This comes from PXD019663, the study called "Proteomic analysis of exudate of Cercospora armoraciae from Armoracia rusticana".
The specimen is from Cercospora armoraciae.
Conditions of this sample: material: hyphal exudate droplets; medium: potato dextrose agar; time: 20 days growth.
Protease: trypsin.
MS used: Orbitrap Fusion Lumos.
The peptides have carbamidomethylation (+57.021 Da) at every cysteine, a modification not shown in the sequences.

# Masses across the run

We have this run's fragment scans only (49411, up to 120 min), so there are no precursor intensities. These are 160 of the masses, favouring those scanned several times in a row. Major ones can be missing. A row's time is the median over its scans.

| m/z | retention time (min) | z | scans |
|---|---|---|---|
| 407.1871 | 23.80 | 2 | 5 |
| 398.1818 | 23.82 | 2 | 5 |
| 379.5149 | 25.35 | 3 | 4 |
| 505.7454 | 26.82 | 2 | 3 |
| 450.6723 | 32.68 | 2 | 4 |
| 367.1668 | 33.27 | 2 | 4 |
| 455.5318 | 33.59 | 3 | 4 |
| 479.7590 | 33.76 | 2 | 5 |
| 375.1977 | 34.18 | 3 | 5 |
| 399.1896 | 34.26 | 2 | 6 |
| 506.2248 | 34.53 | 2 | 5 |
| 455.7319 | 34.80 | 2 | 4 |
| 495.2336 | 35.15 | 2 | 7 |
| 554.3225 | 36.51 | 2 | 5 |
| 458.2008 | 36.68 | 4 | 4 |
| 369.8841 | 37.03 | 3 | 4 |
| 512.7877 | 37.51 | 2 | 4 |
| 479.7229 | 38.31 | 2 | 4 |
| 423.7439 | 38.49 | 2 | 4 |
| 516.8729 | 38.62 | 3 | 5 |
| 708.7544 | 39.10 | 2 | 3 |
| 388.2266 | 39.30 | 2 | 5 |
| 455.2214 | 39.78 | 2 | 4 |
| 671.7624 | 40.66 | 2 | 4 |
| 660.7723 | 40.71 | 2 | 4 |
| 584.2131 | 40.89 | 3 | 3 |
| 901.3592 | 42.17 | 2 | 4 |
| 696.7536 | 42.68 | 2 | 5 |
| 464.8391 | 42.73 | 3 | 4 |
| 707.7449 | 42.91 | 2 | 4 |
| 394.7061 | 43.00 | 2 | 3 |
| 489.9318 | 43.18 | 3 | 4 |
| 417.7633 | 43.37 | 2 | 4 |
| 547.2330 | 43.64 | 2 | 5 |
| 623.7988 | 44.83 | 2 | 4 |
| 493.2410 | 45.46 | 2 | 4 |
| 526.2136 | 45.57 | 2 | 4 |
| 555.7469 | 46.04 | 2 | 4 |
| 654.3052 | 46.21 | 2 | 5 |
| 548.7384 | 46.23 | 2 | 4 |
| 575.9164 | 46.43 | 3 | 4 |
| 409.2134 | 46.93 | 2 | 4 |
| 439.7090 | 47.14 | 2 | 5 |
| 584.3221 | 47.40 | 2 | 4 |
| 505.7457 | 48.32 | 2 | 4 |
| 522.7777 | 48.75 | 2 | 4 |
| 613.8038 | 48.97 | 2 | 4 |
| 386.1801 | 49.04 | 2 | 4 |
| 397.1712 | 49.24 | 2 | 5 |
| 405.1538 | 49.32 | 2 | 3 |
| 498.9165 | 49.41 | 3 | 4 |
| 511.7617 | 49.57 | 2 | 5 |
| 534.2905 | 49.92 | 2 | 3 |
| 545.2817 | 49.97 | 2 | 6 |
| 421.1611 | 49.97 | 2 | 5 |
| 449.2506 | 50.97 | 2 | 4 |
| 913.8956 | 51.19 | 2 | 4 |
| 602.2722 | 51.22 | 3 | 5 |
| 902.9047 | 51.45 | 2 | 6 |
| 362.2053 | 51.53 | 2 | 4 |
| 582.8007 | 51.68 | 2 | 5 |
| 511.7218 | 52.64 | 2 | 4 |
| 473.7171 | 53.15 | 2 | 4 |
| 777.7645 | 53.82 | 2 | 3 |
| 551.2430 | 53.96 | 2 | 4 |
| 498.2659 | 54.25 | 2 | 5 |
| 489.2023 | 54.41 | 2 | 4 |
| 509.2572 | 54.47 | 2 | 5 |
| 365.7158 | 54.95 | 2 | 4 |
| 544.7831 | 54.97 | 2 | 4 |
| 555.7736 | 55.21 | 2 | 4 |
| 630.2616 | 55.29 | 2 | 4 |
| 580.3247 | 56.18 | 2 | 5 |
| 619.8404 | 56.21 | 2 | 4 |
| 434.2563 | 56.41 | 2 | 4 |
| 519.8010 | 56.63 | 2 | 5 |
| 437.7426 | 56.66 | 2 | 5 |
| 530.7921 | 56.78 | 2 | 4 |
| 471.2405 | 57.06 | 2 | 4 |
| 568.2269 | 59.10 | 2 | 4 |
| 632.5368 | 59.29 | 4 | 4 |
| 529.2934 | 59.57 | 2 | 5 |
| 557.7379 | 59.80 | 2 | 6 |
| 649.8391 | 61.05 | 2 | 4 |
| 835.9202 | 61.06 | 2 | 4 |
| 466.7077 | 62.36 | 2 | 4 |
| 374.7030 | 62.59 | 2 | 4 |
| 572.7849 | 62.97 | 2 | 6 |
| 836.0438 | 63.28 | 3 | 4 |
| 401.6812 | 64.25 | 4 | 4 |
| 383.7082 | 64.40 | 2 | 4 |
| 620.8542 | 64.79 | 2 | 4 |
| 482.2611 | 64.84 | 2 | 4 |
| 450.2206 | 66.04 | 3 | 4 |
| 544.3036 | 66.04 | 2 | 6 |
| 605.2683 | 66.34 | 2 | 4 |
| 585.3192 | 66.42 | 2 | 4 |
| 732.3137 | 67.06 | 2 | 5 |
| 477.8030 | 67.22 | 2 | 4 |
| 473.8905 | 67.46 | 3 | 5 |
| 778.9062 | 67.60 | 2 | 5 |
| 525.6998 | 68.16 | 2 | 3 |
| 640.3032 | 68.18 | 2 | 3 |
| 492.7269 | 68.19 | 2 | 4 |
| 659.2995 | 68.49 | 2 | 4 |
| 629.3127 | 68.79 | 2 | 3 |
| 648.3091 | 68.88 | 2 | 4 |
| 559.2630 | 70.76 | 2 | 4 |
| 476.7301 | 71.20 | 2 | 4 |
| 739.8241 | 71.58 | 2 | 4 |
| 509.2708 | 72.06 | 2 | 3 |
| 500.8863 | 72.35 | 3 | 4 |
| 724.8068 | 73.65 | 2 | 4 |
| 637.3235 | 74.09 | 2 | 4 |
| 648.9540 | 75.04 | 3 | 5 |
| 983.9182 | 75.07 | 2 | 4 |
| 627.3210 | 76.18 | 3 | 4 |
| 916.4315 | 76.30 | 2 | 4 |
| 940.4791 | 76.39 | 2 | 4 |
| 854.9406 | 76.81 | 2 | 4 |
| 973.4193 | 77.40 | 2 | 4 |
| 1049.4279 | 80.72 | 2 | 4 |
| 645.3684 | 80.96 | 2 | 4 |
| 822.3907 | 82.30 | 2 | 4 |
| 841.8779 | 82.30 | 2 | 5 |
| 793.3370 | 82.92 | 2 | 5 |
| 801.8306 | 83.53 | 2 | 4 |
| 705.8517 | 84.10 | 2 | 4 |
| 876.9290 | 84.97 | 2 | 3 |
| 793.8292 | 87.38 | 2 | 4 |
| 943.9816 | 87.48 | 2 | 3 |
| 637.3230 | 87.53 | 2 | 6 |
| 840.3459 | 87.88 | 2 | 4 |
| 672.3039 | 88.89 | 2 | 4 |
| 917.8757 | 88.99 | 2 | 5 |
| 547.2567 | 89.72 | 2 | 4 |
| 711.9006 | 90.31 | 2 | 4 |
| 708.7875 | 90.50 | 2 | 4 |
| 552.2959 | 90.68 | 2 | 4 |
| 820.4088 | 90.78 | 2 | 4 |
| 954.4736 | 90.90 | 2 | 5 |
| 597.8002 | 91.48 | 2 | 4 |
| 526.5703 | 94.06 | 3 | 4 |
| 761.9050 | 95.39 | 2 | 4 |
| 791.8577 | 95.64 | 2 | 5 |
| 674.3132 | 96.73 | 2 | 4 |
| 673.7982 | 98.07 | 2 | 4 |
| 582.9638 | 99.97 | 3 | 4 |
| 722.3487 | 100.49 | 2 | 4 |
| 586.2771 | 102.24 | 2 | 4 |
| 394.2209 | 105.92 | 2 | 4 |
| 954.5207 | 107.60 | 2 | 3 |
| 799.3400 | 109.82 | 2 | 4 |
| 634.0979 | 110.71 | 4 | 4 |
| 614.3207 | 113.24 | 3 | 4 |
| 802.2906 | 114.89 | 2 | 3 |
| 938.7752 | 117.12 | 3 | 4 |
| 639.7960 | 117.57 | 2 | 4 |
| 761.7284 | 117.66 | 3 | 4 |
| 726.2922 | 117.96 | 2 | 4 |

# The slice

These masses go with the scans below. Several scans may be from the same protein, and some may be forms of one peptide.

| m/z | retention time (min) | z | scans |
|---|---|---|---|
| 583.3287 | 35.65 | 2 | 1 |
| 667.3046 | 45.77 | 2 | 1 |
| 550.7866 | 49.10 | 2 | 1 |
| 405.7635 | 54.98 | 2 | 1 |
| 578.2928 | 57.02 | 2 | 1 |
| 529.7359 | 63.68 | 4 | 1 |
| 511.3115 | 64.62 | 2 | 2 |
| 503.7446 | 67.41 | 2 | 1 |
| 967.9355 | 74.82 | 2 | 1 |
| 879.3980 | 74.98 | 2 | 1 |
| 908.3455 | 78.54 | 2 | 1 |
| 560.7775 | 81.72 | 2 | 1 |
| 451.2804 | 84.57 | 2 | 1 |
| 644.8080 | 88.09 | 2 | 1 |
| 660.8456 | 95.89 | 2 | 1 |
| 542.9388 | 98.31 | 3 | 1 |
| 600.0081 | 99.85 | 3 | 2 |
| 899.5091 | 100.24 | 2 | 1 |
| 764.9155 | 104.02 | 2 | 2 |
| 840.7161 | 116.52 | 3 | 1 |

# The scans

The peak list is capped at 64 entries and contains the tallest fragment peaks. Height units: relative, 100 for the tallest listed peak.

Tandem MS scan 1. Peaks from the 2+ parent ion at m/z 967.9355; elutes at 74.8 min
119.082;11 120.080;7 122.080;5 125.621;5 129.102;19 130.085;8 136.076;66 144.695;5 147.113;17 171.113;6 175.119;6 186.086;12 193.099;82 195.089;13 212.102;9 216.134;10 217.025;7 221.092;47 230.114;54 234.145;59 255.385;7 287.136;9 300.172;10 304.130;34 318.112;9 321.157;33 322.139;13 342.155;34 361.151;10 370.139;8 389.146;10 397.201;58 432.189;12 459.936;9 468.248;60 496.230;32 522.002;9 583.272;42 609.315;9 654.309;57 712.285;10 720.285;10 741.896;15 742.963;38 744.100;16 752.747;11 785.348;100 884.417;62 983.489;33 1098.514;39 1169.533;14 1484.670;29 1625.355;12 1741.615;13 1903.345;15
Plausible peptides:
1. GYTQGGSNADVVMADAYSK via the M+1 peak - high, 99%
From: Glycoside hydrolase family 92 protein (CKM354_000460100, A0A9P3CK81, Cercospora kikuchii)
Fragment ions:
  147.113 y1 +K
  234.145 y2 +S
  468.248 y4 +AY
  583.272 y5 +D
  654.309 y6 +A
  785.348 y7 +M
  884.417 y8 +V
  983.489 y9 +V
  1098.514 y10 +D
  1484.670 y15
  221.092 b2 +GY
  322.139 b3 +T
  129.102 y1-H2O
  130.085 y1-NH3
  216.134 y2-H2O
  304.130 b3-H2O
  432.189 b4-H2O
  193.099 a2
  186.086 int QG
  212.102 int TQ-H2O
  230.114 int TQ
  287.136 int TQG
  318.112 int MAD
  389.146 int MADA
  136.076 imm(Y)

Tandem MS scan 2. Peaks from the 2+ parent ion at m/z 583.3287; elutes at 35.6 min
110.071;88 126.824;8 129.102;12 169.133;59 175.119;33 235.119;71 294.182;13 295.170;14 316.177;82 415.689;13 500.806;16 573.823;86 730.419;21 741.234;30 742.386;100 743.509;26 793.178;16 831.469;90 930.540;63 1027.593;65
Plausible peptides:
1. HPVTGNTAVIR via the M+1 peak - high, 99%
From: Glycoside hydrolase family 92 protein (CKM354_000460100, A0A9P3CK81, Cercospora kikuchii)
Fragment ions:
  175.119 y1 +R
  730.419 y7
  831.469 y8 +T
  930.540 y9 +V
  1027.593 y10 +P
  235.119 b2 +HP
  316.177 b3-H2O
  573.823 precursor-H2O^2
  110.071 imm(H)

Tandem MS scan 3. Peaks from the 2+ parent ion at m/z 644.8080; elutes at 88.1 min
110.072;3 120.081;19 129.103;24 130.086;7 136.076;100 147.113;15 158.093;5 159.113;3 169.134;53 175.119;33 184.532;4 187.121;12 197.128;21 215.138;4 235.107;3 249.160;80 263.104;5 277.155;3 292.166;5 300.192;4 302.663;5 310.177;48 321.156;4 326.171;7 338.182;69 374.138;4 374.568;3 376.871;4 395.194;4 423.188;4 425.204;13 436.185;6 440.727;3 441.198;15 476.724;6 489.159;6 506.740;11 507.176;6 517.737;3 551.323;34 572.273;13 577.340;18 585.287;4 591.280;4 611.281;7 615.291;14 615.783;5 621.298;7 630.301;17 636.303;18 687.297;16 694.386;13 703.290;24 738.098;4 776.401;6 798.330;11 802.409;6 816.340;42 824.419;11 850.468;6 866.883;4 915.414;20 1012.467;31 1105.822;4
Plausible peptides:
1. YIPVEDFDYK - high, 99%
From: Glycoside hydrolase family 92 protein (CKM354_000460100, A0A9P3CK81, Cercospora kikuchii)
Fragment ions:
  147.113 y1 +K
  310.177 y2 +Y
  425.204 y3 +D
  572.273 y4 +F
  687.297 y5 +D
  816.340 y6 +E
  915.414 y7 +V
  1012.467 y8 +P
  506.740 y8^2
  277.155 b2 +YI
  129.103 y1-H2O
  130.086 y1-NH3
  292.166 y2-H2O
  798.330 y6-H2O
  249.160 a2
  636.303 precursor-NH3^2
  169.134 int PV-CO
  197.128 int PV
  235.107 int DF-CO
  263.104 int DF
  326.171 int PVE
  441.198 int PVED
  507.176 int EDFD
  703.290 int PVEDFD
  120.081 imm(F)
  136.076 imm(Y)

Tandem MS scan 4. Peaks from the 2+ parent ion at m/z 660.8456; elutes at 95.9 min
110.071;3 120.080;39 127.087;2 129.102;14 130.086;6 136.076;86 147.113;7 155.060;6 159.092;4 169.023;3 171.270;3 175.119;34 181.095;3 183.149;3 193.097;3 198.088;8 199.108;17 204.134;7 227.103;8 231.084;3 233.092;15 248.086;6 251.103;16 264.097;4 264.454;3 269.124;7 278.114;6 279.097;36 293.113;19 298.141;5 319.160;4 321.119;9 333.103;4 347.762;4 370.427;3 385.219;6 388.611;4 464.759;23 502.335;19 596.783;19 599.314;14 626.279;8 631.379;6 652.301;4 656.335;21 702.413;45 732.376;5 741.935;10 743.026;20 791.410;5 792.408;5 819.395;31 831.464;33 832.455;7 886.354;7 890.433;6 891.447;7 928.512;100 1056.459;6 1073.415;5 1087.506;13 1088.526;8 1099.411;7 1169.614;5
Plausible peptides:
1. YDIPEAETLIR via the M+1 peak - high, 99%
From: Saccharopine dehydrogenase [NADP(+), L-glutamate-forming] (CKM354_000917900, A0A9P3FJ07, Cercospora kikuchii)
Fragment ions:
  175.119 y1 +R
  502.335 y4 +TLI
  631.379 y5 +E
  702.413 y6 +A
  831.464 y7 +E
  928.512 y8 +P
  464.759 y8^2
  279.097 b2 +YD
  251.103 a2
  199.108 int PE-CO
  227.103 int PE
  298.141 int PEA
  136.076 imm(Y)

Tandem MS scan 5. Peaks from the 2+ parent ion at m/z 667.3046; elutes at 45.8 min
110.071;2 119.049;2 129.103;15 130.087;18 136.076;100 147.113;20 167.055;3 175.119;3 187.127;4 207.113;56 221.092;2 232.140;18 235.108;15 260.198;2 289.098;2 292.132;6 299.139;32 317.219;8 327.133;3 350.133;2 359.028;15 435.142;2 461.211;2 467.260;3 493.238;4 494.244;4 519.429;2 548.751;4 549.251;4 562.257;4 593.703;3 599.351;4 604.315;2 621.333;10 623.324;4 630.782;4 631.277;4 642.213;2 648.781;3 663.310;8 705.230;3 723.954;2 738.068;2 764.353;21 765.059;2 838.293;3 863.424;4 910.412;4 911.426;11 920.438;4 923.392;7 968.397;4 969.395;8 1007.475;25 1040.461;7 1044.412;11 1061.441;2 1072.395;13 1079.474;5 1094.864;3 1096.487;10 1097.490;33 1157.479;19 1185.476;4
Plausible peptides:
1. YYSGVTTTGGDGR - high, 99%
From: Glycoside hydrolase family 43 protein (CB0940_03812, A0A2G5I2V9, Cercospora beticola)
Fragment ions:
  175.119 y1 +R
  232.140 y2 +G
  461.211 y5 +GGD
  562.257 y6 +T
  663.310 y7 +T
  764.353 y8 +T
  863.424 y9 +V
  920.438 y10 +G
  1007.475 y11 +S
  327.133 b2 +YY
  299.139 a2
  136.076 imm(Y)

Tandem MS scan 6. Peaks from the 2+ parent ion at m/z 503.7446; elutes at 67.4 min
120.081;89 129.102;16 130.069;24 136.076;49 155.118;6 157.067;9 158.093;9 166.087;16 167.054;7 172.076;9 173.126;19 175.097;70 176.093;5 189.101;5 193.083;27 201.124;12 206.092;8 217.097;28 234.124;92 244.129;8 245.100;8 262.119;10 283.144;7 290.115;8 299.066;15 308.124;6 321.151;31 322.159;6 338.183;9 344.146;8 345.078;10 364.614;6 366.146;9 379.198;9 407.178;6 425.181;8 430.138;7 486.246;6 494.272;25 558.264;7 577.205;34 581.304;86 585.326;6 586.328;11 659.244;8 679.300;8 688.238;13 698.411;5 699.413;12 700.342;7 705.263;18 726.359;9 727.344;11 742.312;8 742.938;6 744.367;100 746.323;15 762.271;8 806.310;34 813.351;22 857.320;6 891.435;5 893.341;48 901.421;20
Plausible peptides:
1. NFYSGVYR via the M+1 peak - high, 99%
From: Glycoside hydrolase family 92 protein (CKM354_000460100, A0A9P3CK81, Cercospora kikuchii)
Fragment ions:
  338.183 y2 +YR
  494.272 y4 +GV
  581.304 y5 +S
  744.367 y6 +Y
  891.435 y7 +F
  262.119 b2 +NF
  425.181 b3 +Y
  158.093 y1-NH3
  726.359 y6-H2O
  727.344 y6-NH3
  813.351 b7-H2O
  234.124 a2
  244.129 int SGV
  290.115 int YSG-H2O
  308.124 int YSG
  120.081 imm(F)
  136.076 imm(Y)

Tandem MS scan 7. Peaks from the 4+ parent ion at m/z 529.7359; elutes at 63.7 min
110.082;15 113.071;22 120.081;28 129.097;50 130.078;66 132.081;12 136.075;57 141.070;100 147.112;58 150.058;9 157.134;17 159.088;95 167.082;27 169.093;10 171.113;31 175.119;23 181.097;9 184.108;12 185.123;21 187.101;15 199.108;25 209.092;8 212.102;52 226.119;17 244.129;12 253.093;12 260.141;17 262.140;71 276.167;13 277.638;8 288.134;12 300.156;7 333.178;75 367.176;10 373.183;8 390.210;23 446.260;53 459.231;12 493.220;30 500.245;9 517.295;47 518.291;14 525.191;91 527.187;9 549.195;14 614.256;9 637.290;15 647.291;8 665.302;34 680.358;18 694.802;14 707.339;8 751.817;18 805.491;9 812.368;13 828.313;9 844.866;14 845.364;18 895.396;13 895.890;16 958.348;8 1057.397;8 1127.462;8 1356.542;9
Plausible peptides: no confident match

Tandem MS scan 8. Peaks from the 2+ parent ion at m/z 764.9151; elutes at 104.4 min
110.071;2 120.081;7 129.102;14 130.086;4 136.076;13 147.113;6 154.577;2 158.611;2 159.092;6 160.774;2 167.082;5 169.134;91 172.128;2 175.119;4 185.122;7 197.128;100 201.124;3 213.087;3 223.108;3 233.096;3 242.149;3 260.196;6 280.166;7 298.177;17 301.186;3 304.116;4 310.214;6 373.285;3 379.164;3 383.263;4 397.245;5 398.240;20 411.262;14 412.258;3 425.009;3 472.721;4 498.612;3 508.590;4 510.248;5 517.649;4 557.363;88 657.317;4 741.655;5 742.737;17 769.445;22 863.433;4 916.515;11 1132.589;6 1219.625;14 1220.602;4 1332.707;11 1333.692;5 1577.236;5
Plausible peptides:
1. PVISTDFPDPSIIK - high, 99%
From: Glycoside hydrolase family 43 protein (CB0940_03812, A0A2G5I2V9, Cercospora beticola)
Fragment ions:
  147.113 y1 +K
  260.196 y2 +I
  373.285 y3 +I
  557.363 y5 +PS
  769.445 y7 +PD
  916.515 y8 +F
  1132.589 y10 +TD
  1219.625 y11 +S
  1332.707 y12 +I
  197.128 b2 +PV
  310.214 b3 +I
  397.245 b4 +S
  129.102 y1-H2O
  130.086 y1-NH3
  169.134 a2
  201.124 int IS
  213.087 int PD
  280.166 int PSI-H2O
  298.177 int PSI
  304.116 int STD
  411.262 int PSII
  120.081 imm(F)

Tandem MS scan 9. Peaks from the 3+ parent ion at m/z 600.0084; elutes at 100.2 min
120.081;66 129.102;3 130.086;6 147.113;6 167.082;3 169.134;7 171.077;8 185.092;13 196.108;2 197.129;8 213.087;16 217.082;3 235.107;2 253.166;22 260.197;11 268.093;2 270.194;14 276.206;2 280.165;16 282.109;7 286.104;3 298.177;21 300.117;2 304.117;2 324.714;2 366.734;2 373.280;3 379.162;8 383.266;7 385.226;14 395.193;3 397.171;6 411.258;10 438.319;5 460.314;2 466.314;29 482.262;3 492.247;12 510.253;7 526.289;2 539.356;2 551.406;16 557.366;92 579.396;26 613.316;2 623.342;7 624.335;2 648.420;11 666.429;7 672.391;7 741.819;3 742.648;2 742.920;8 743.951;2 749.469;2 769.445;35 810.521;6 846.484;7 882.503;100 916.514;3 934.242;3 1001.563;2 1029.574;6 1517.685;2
Relative to scan 8, the neutral mass is about 269.19 Da heavier. Recurring here: that scan's y1, y2, y3, y5, y7 and y8. Shifted by that mass: that scan's b2 to 466.314 (b4 here), b3 to 579.396 (b5 here), b4 to 666.429 (b6 here).
Plausible peptides:
1. LRPVISTDFPDPSIIK - high, 99%
From: Glycoside hydrolase family 43 protein (CB0940_03812, A0A2G5I2V9, Cercospora beticola)
Fragment ions:
  147.113 y1 +K
  260.197 y2 +I
  373.280 y3 +I
  460.314 y4 +S
  557.366 y5 +P
  672.391 y6 +D
  769.445 y7 +P
  385.226 y7^2
  916.514 y8 +F
  270.194 b2 +LR
  466.314 b4 +PV
  579.396 b5 +I
  666.429 b6 +S
  882.503 b8 +TD
  1029.574 b9 +F
  129.102 y1-H2O
  130.086 y1-NH3
  539.356 y5-H2O
  253.166 b2-NH3
  648.420 b6-H2O
  324.714 b6-H2O^2
  749.469 b7-H2O
  438.319 a4
  551.406 a5
  167.082 int PS-H2O
  169.134 int PV-CO
  185.092 int PS
  197.129 int PV
  213.087 int PD
  217.082 int TD
  280.165 int PSI-H2O
  282.109 int DPS-H2O
  298.177 int PSI
  300.117 int DPS
  397.171 int PDPS
  411.258 int PSII
  510.253 int PDPSI
  613.316 int PVISTD
  623.342 int PDPSII
  120.081 imm(F)

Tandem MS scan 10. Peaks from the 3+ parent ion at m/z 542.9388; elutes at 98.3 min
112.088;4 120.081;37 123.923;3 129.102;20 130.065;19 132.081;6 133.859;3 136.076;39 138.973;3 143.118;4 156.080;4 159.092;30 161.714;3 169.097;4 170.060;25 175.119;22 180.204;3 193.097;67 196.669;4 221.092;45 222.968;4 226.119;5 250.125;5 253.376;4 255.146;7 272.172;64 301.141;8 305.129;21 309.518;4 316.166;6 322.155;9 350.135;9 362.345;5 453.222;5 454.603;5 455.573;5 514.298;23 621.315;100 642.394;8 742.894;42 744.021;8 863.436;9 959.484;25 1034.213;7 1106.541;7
Plausible peptides:
1. WYGLFSDDKIEPR via the M+1 peak - high, 99%
From: Saccharopine dehydrogenase [NADP(+), L-glutamate-forming] (CKM354_000917900, A0A9P3FJ07, Cercospora kikuchii)
Fragment ions:
  175.119 y1 +R
  272.172 y2 +P
  514.298 y4 +IE
  642.394 y5 +K
  959.484 y8 +SDD
  1106.541 y9 +F
  255.146 y2-NH3
  322.155 a2
  350.135 int FSD
  112.088 imm(R-NH3)
  120.081 imm(F)
  136.076 imm(Y)
  159.092 imm(W)

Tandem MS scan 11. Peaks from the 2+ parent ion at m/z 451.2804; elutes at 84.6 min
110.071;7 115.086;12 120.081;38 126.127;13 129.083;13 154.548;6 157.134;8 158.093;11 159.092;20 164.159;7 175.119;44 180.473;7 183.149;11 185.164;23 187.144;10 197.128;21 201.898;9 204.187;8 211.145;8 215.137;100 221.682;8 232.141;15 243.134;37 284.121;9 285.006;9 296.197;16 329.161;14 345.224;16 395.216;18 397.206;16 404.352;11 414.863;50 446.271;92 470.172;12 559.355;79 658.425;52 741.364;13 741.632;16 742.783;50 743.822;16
Plausible peptides:
1. ELVLTLGR via the M+1 peak - high, 99%
From: Glycoside hydrolase family 92 protein (CKM354_000460100, A0A9P3CK81, Cercospora kikuchii)
Fragment ions:
  175.119 y1 +R
  232.141 y2 +G
  345.224 y3 +L
  446.271 y4 +T
  559.355 y5 +L
  658.425 y6 +V
  243.134 b2 +EL
  158.093 y1-NH3
  215.137 a2

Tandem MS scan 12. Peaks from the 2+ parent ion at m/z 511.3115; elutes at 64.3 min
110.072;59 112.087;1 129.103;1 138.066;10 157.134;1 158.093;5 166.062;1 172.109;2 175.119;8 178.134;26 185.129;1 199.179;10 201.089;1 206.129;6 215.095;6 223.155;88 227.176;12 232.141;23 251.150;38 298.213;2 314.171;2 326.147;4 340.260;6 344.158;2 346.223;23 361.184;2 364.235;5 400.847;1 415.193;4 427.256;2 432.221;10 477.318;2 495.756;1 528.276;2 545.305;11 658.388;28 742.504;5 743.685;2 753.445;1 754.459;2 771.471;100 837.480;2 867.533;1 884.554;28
Plausible peptides:
1. HIILLAEGR - high, 99%
From: adenosylhomocysteinase (AHCY, A0A0G2R6C9, Cercospora kikuchii)
Fragment ions:
  175.119 y1 +R
  232.141 y2 +G
  361.184 y3 +E
  432.221 y4 +A
  545.305 y5 +L
  658.388 y6 +L
  771.471 y7 +I
  884.554 y8 +I
  251.150 b2 +HI
  364.235 b3 +I
  477.318 b4 +L
  158.093 y1-NH3
  344.158 y3-NH3
  415.193 y4-NH3
  528.276 y5-NH3
  867.533 y8-NH3
  346.223 b3-H2O
  223.155 a2
  157.134 int LA-CO
  185.129 int LA
  199.179 int II-CO
  201.089 int AE
  227.176 int II
  298.213 int LLA
  314.171 int LAE
  340.260 int IIL
  427.256 int LLAE
  110.072 imm(H)
  112.087 imm(R-NH3)

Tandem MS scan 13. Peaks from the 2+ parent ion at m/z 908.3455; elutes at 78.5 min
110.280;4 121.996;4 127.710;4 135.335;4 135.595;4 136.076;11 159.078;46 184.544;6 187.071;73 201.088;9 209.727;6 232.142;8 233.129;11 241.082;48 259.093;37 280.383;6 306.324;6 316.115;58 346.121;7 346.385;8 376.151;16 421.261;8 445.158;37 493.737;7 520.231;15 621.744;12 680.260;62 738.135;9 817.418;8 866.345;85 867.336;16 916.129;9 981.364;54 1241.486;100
Plausible peptides:
1. DAEEEPYDWCCQGR via the M+1 peak - high, 99%
From: Glycoside hydrolase family 92 protein (CKM354_000460100, A0A9P3CK81, Cercospora kikuchii)
Fragment ions:
  232.142 y2 +GR
  520.231 y4 +CQ
  680.260 y5 +C
  866.345 y6 +W
  981.364 y7 +D
  1241.486 y9 +PY
  187.071 b2 +DA
  316.115 b3 +E
  445.158 b4 +E
  159.078 a2
  201.088 int AE
  241.082 int EE-H2O
  259.093 int EE
  346.121 int CQG
  376.151 int PYD
  136.076 imm(Y)

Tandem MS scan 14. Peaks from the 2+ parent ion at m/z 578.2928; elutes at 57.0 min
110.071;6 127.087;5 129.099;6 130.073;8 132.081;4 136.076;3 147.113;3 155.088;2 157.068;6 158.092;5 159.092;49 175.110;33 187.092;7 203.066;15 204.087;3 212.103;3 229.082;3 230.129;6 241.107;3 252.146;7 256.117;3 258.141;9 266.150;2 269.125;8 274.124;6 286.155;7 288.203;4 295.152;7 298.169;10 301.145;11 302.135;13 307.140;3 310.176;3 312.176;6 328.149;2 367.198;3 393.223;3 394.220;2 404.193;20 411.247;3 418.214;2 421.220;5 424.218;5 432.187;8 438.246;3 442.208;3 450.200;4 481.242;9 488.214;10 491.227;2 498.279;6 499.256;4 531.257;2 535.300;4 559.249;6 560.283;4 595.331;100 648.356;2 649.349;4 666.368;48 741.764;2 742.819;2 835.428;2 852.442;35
Plausible peptides:
1. SDVWAPSVHR via the M+2 peak - high, 99%
From: Glycoside hydrolase family 43 protein (CB0940_03812, A0A2G5I2V9, Cercospora beticola)
Fragment ions:
  312.176 y2 +HR
  411.247 y3 +V
  498.279 y4 +S
  595.331 y5 +P
  298.169 y5^2
  666.368 y6 +A
  852.442 y7 +W
  203.066 b2 +SD
  302.135 b3 +V
  488.214 b4 +W
  559.249 b5 +A
  158.092 y1-NH3
  295.152 y2-NH3
  394.220 y3-NH3
  648.356 y6-H2O
  835.428 y7-NH3
  418.214 y7-NH3^2
  531.257 a5
  286.155 int VW
  421.220 int PSVH
  442.208 int WAPS
  110.071 imm(H)
  159.092 imm(W)

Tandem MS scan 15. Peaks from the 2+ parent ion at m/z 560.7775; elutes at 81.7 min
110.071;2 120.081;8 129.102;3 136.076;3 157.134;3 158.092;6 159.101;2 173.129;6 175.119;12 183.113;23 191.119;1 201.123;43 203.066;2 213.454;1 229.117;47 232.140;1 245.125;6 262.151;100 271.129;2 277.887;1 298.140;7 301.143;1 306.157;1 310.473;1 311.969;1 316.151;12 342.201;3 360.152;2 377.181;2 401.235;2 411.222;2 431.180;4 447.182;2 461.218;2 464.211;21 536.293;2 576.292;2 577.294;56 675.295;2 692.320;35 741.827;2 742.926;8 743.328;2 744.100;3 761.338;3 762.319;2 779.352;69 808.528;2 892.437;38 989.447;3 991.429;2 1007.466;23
Plausible peptides:
1. LDLSDLSDSR - high, 99%
From: Glycoside hydrolase family 92 protein (CKM354_000460100, A0A9P3CK81, Cercospora kikuchii)
Fragment ions:
  175.119 y1 +R
  262.151 y2 +S
  377.181 y3 +D
  464.211 y4 +S
  577.294 y5 +L
  692.320 y6 +D
  779.352 y7 +S
  892.437 y8 +L
  1007.466 y9 +D
  229.117 b2 +LD
  342.201 b3 +L
  158.092 y1-NH3
  245.125 y2-NH3
  360.152 y3-NH3
  447.182 y4-NH3
  675.295 y6-NH3
  761.338 y7-H2O
  762.319 y7-NH3
  989.447 y9-H2O
  411.222 b4-H2O
  201.123 a2
  203.066 int SD
  298.140 int DLS-H2O
  316.151 int DLS
  431.180 int DLSD

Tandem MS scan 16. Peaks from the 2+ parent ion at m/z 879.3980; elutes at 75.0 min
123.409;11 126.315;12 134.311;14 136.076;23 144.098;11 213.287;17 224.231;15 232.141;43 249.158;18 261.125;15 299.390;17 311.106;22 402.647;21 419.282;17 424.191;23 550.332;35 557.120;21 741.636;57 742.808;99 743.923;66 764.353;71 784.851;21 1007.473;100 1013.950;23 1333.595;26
Plausible peptides:
1. YLM[Oxidation]YYSGVTTTGGDGR via the M+1 peak - medium, 80%
2. another sequence or form - very low, 20%
From: Glycoside hydrolase family 43 protein (CB0940_03812, A0A2G5I2V9, Cercospora beticola), if the peptide is right
Fragment ions:
  232.141 y2 +GR
  764.353 y8
  1007.473 y11 +SGV
  1333.595 y13 +YY
  424.191 b3 +YLM[Oxidation]
  249.158 a2
  136.076 imm(Y)

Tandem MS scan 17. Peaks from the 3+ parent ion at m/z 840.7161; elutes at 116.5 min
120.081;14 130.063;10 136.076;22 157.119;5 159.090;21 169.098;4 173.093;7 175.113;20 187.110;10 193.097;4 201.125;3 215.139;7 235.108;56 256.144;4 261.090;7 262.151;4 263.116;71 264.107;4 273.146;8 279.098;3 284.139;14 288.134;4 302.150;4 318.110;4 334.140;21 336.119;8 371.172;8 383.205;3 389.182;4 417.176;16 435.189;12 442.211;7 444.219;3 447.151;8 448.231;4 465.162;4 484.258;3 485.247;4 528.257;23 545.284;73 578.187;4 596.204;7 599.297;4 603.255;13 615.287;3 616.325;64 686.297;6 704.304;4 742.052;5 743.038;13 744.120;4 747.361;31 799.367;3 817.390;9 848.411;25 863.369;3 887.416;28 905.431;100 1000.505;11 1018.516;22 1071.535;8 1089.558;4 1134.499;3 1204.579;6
Plausible peptides:
1. DFATWTLMEGYDALGTMAPWSR via the M+1 peak - high, 99%
From: Glycoside hydrolase family 43 protein (CB0940_03812, A0A2G5I2V9, Cercospora beticola)
Fragment ions:
  262.151 y2 +SR
  448.231 y3 +W
  545.284 y4 +P
  273.146 y4^2
  616.325 y5 +A
  747.361 y6 +M
  848.411 y7 +T
  905.431 y8 +G
  1018.516 y9 +L
  1089.558 y10 +A
  1204.579 y11 +D
  334.140 b3 +DFA
  435.189 b4 +T
  528.257 y4-NH3
  599.297 y5-NH3
  887.416 y8-H2O
  444.219 y8-H2O^2
  1000.505 y9-H2O
  1071.535 y10-H2O
  417.176 b4-H2O
  603.255 b5-H2O
  704.304 b6-H2O
  817.390 b7-H2O
  1134.499 b10-H2O
  235.108 a2
  169.098 int AP
  173.093 int AT
  215.139 int TL
  256.144 int PW-CO
  261.090 int ME
  279.098 int YD
  284.139 int PW
  288.134 int TW
  318.110 int MEG
  336.119 int GYD
  371.172 int PWS
  389.182 int TWT
  442.211 int APWS
  465.162 int EGYD
  120.081 imm(F)
  136.076 imm(Y)
  159.090 imm(W)

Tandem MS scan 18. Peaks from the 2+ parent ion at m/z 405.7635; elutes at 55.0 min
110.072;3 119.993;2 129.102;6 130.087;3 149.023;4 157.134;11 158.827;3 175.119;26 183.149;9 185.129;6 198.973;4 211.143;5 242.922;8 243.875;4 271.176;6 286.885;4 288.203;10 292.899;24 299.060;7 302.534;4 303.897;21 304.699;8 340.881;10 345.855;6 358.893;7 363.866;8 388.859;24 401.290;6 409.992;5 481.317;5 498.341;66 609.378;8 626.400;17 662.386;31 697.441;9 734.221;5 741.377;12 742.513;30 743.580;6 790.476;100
Plausible peptides:
1. LAQIPLR - very low, 30%
2. IAQLPIR - very low, 30%
3. LAQIPIR - very low, 30%
I/L variants: identical fragment masses.
From: T6SS Phospholipase effector Tle1-like catalytic domain-containing protein (CKM354_000706700, A0A9P3CGD5, Cercospora kikuchii)
Fragment ions, assuming the first:
  175.119 y1 +R
  288.203 y2 +L
  498.341 y4 +IP
  626.400 y5 +Q
  697.441 y6 +A
  185.129 b2 +LA
  271.176 y2-NH3
  481.317 y4-NH3
  609.378 y5-NH3
  157.134 a2

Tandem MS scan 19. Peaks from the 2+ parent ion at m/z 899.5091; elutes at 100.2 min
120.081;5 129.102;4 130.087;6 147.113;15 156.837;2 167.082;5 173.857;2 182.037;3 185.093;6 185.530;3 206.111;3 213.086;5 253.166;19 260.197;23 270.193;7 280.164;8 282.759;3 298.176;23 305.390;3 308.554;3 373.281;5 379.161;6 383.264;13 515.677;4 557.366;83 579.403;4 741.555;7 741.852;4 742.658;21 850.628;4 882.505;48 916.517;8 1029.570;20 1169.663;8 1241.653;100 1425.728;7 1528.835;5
The same neutral mass as scan 9, at another charge and at about the same time. The peaks in common include scan 9's b5, b8, b9, y1, y2, y3, y5 and y8.
Plausible peptides:
1. LRPVISTDFPDPSIIK - high, 99%
From: Glycoside hydrolase family 43 protein (CB0940_03812, A0A2G5I2V9, Cercospora beticola)
Fragment ions:
  147.113 y1 +K
  260.197 y2 +I
  373.281 y3 +I
  557.366 y5 +PS
  916.517 y8 +FPD
  1528.835 y14
  270.193 b2 +LR
  579.403 b5 +PVI
  882.505 b8 +STD
  1029.570 b9 +F
  1241.653 b11 +PD
  1425.728 b13 +PS
  129.102 y1-H2O
  130.087 y1-NH3
  253.166 b2-NH3
  167.082 int PS-H2O
  185.093 int PS
  213.086 int PD
  280.164 int PSI-H2O
  298.176 int PSI
  120.081 imm(F)

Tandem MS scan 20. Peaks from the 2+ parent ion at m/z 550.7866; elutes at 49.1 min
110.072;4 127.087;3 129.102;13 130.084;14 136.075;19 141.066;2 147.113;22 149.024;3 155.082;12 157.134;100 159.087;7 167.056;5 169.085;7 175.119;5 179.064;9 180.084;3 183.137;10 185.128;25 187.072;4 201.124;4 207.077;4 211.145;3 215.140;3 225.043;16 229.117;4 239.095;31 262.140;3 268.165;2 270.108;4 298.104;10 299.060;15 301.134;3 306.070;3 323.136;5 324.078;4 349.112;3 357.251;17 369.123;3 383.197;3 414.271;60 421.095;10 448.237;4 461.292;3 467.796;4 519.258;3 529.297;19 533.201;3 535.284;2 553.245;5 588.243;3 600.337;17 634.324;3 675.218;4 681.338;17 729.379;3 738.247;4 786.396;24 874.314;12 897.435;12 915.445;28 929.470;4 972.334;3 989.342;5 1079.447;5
Plausible peptides:
1. AIEGEADGPIK via the M+1 peak - high, 99%
From: adenosylhomocysteinase (AHCY, A0A0G2R6C9, Cercospora kikuchii)
Fragment ions:
  147.113 y1 +K
  357.251 y3 +PI
  414.271 y4 +G
  529.297 y5 +D
  600.337 y6 +A
  729.379 y7 +E
  786.396 y8 +G
  915.445 y9 +E
  185.128 b2 +AI
  129.102 y1-H2O
  130.084 y1-NH3
  897.435 y9-H2O
  157.134 a2
  127.087 int GP-CO
  155.082 int GP
  187.072 int EG
  211.145 int PI
  268.165 int GPI
  270.108 int DGP

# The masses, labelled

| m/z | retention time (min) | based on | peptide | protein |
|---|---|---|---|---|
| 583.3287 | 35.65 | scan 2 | HPVTGNTAVIR via the M+1 peak | Glycoside hydrolase family 92 protein (A0A9P3CK81) |
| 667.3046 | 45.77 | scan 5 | YYSGVTTTGGDGR | Glycoside hydrolase family 43 protein (A0A2G5I2V9) |
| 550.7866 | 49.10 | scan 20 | AIEGEADGPIK via the M+1 peak | AHCY |
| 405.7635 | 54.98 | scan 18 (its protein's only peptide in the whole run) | LAQIPLR (I or L uncertain) | T6SS Phospholipase effector Tle1-like catalytic domain-containing protein (A0A9P3CGD5) (rests on one peptide) |
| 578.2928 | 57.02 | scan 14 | SDVWAPSVHR via the M+2 peak | Glycoside hydrolase family 43 protein (A0A2G5I2V9) |
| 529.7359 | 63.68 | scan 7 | unknown | - |
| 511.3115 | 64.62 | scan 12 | HIILLAEGR | AHCY |
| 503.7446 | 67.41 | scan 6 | NFYSGVYR via the M+1 peak | Glycoside hydrolase family 92 protein (A0A9P3CK81) |
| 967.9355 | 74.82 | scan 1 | GYTQGGSNADVVMADAYSK via the M+1 peak | Glycoside hydrolase family 92 protein (A0A9P3CK81) |
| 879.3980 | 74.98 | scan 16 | YLM[Oxidation]YYSGVTTTGGDGR via the M+1 peak (uncertain) | Glycoside hydrolase family 43 protein (A0A2G5I2V9), if the peptide is right |
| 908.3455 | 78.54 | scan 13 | DAEEEPYDWCCQGR via the M+1 peak | Glycoside hydrolase family 92 protein (A0A9P3CK81) |
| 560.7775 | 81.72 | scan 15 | LDLSDLSDSR | Glycoside hydrolase family 92 protein (A0A9P3CK81) |
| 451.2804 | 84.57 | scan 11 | ELVLTLGR via the M+1 peak | Glycoside hydrolase family 92 protein (A0A9P3CK81) |
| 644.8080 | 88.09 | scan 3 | YIPVEDFDYK | Glycoside hydrolase family 92 protein (A0A9P3CK81) |
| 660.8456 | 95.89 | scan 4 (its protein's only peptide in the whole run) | YDIPEAETLIR via the M+1 peak | Saccharopine dehydrogenase [NADP(+), L-glutamate-forming] (A0A9P3FJ07) (rests on one peptide) |
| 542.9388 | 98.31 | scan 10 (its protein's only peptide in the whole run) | WYGLFSDDKIEPR via the M+1 peak | Saccharopine dehydrogenase [NADP(+), L-glutamate-forming] (A0A9P3FJ07) (rests on one peptide) |
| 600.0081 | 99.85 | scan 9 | LRPVISTDFPDPSIIK | Glycoside hydrolase family 43 protein (A0A2G5I2V9) |
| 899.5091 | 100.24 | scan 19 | LRPVISTDFPDPSIIK | Glycoside hydrolase family 43 protein (A0A2G5I2V9) |
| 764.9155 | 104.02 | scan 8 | PVISTDFPDPSIIK | Glycoside hydrolase family 43 protein (A0A2G5I2V9) |
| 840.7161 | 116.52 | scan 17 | DFATWTLMEGYDALGTMAPWSR via the M+1 peak | Glycoside hydrolase family 43 protein (A0A2G5I2V9) |

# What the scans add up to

- Scans 1, 2, 3, 6, 11, 13 and 15: 7 peptides of Glycoside hydrolase family 92 protein (CKM354_000460100, A0A9P3CK81, Cercospora kikuchii). These scans cover residues 168-177, 321-328, 402-420, 438-451, 462-471, 705-715 and 754-761 of its 782 residues.
- Scans 4 and 10: 2 peptides of Saccharopine dehydrogenase [NADP(+), L-glutamate-forming] (CKM354_000917900, A0A9P3FJ07, Cercospora kikuchii). These scans cover residues 238-248 and 326-338 of its 455 residues.
- Scans 5, 8, 9, 14, 17 and 19: 5 peptides of Glycoside hydrolase family 43 protein (CB0940_03812, A0A2G5I2V9, Cercospora beticola). These scans cover residues 32-47, 75-106 and 115-127 of its 334 residues. Scan 16 may belong here too.
- Scans 12 and 20: 2 peptides of adenosylhomocysteinase (AHCY, A0A0G2R6C9, Cercospora kikuchii). These scans cover residues 349-357 and 404-414 of its 481 residues.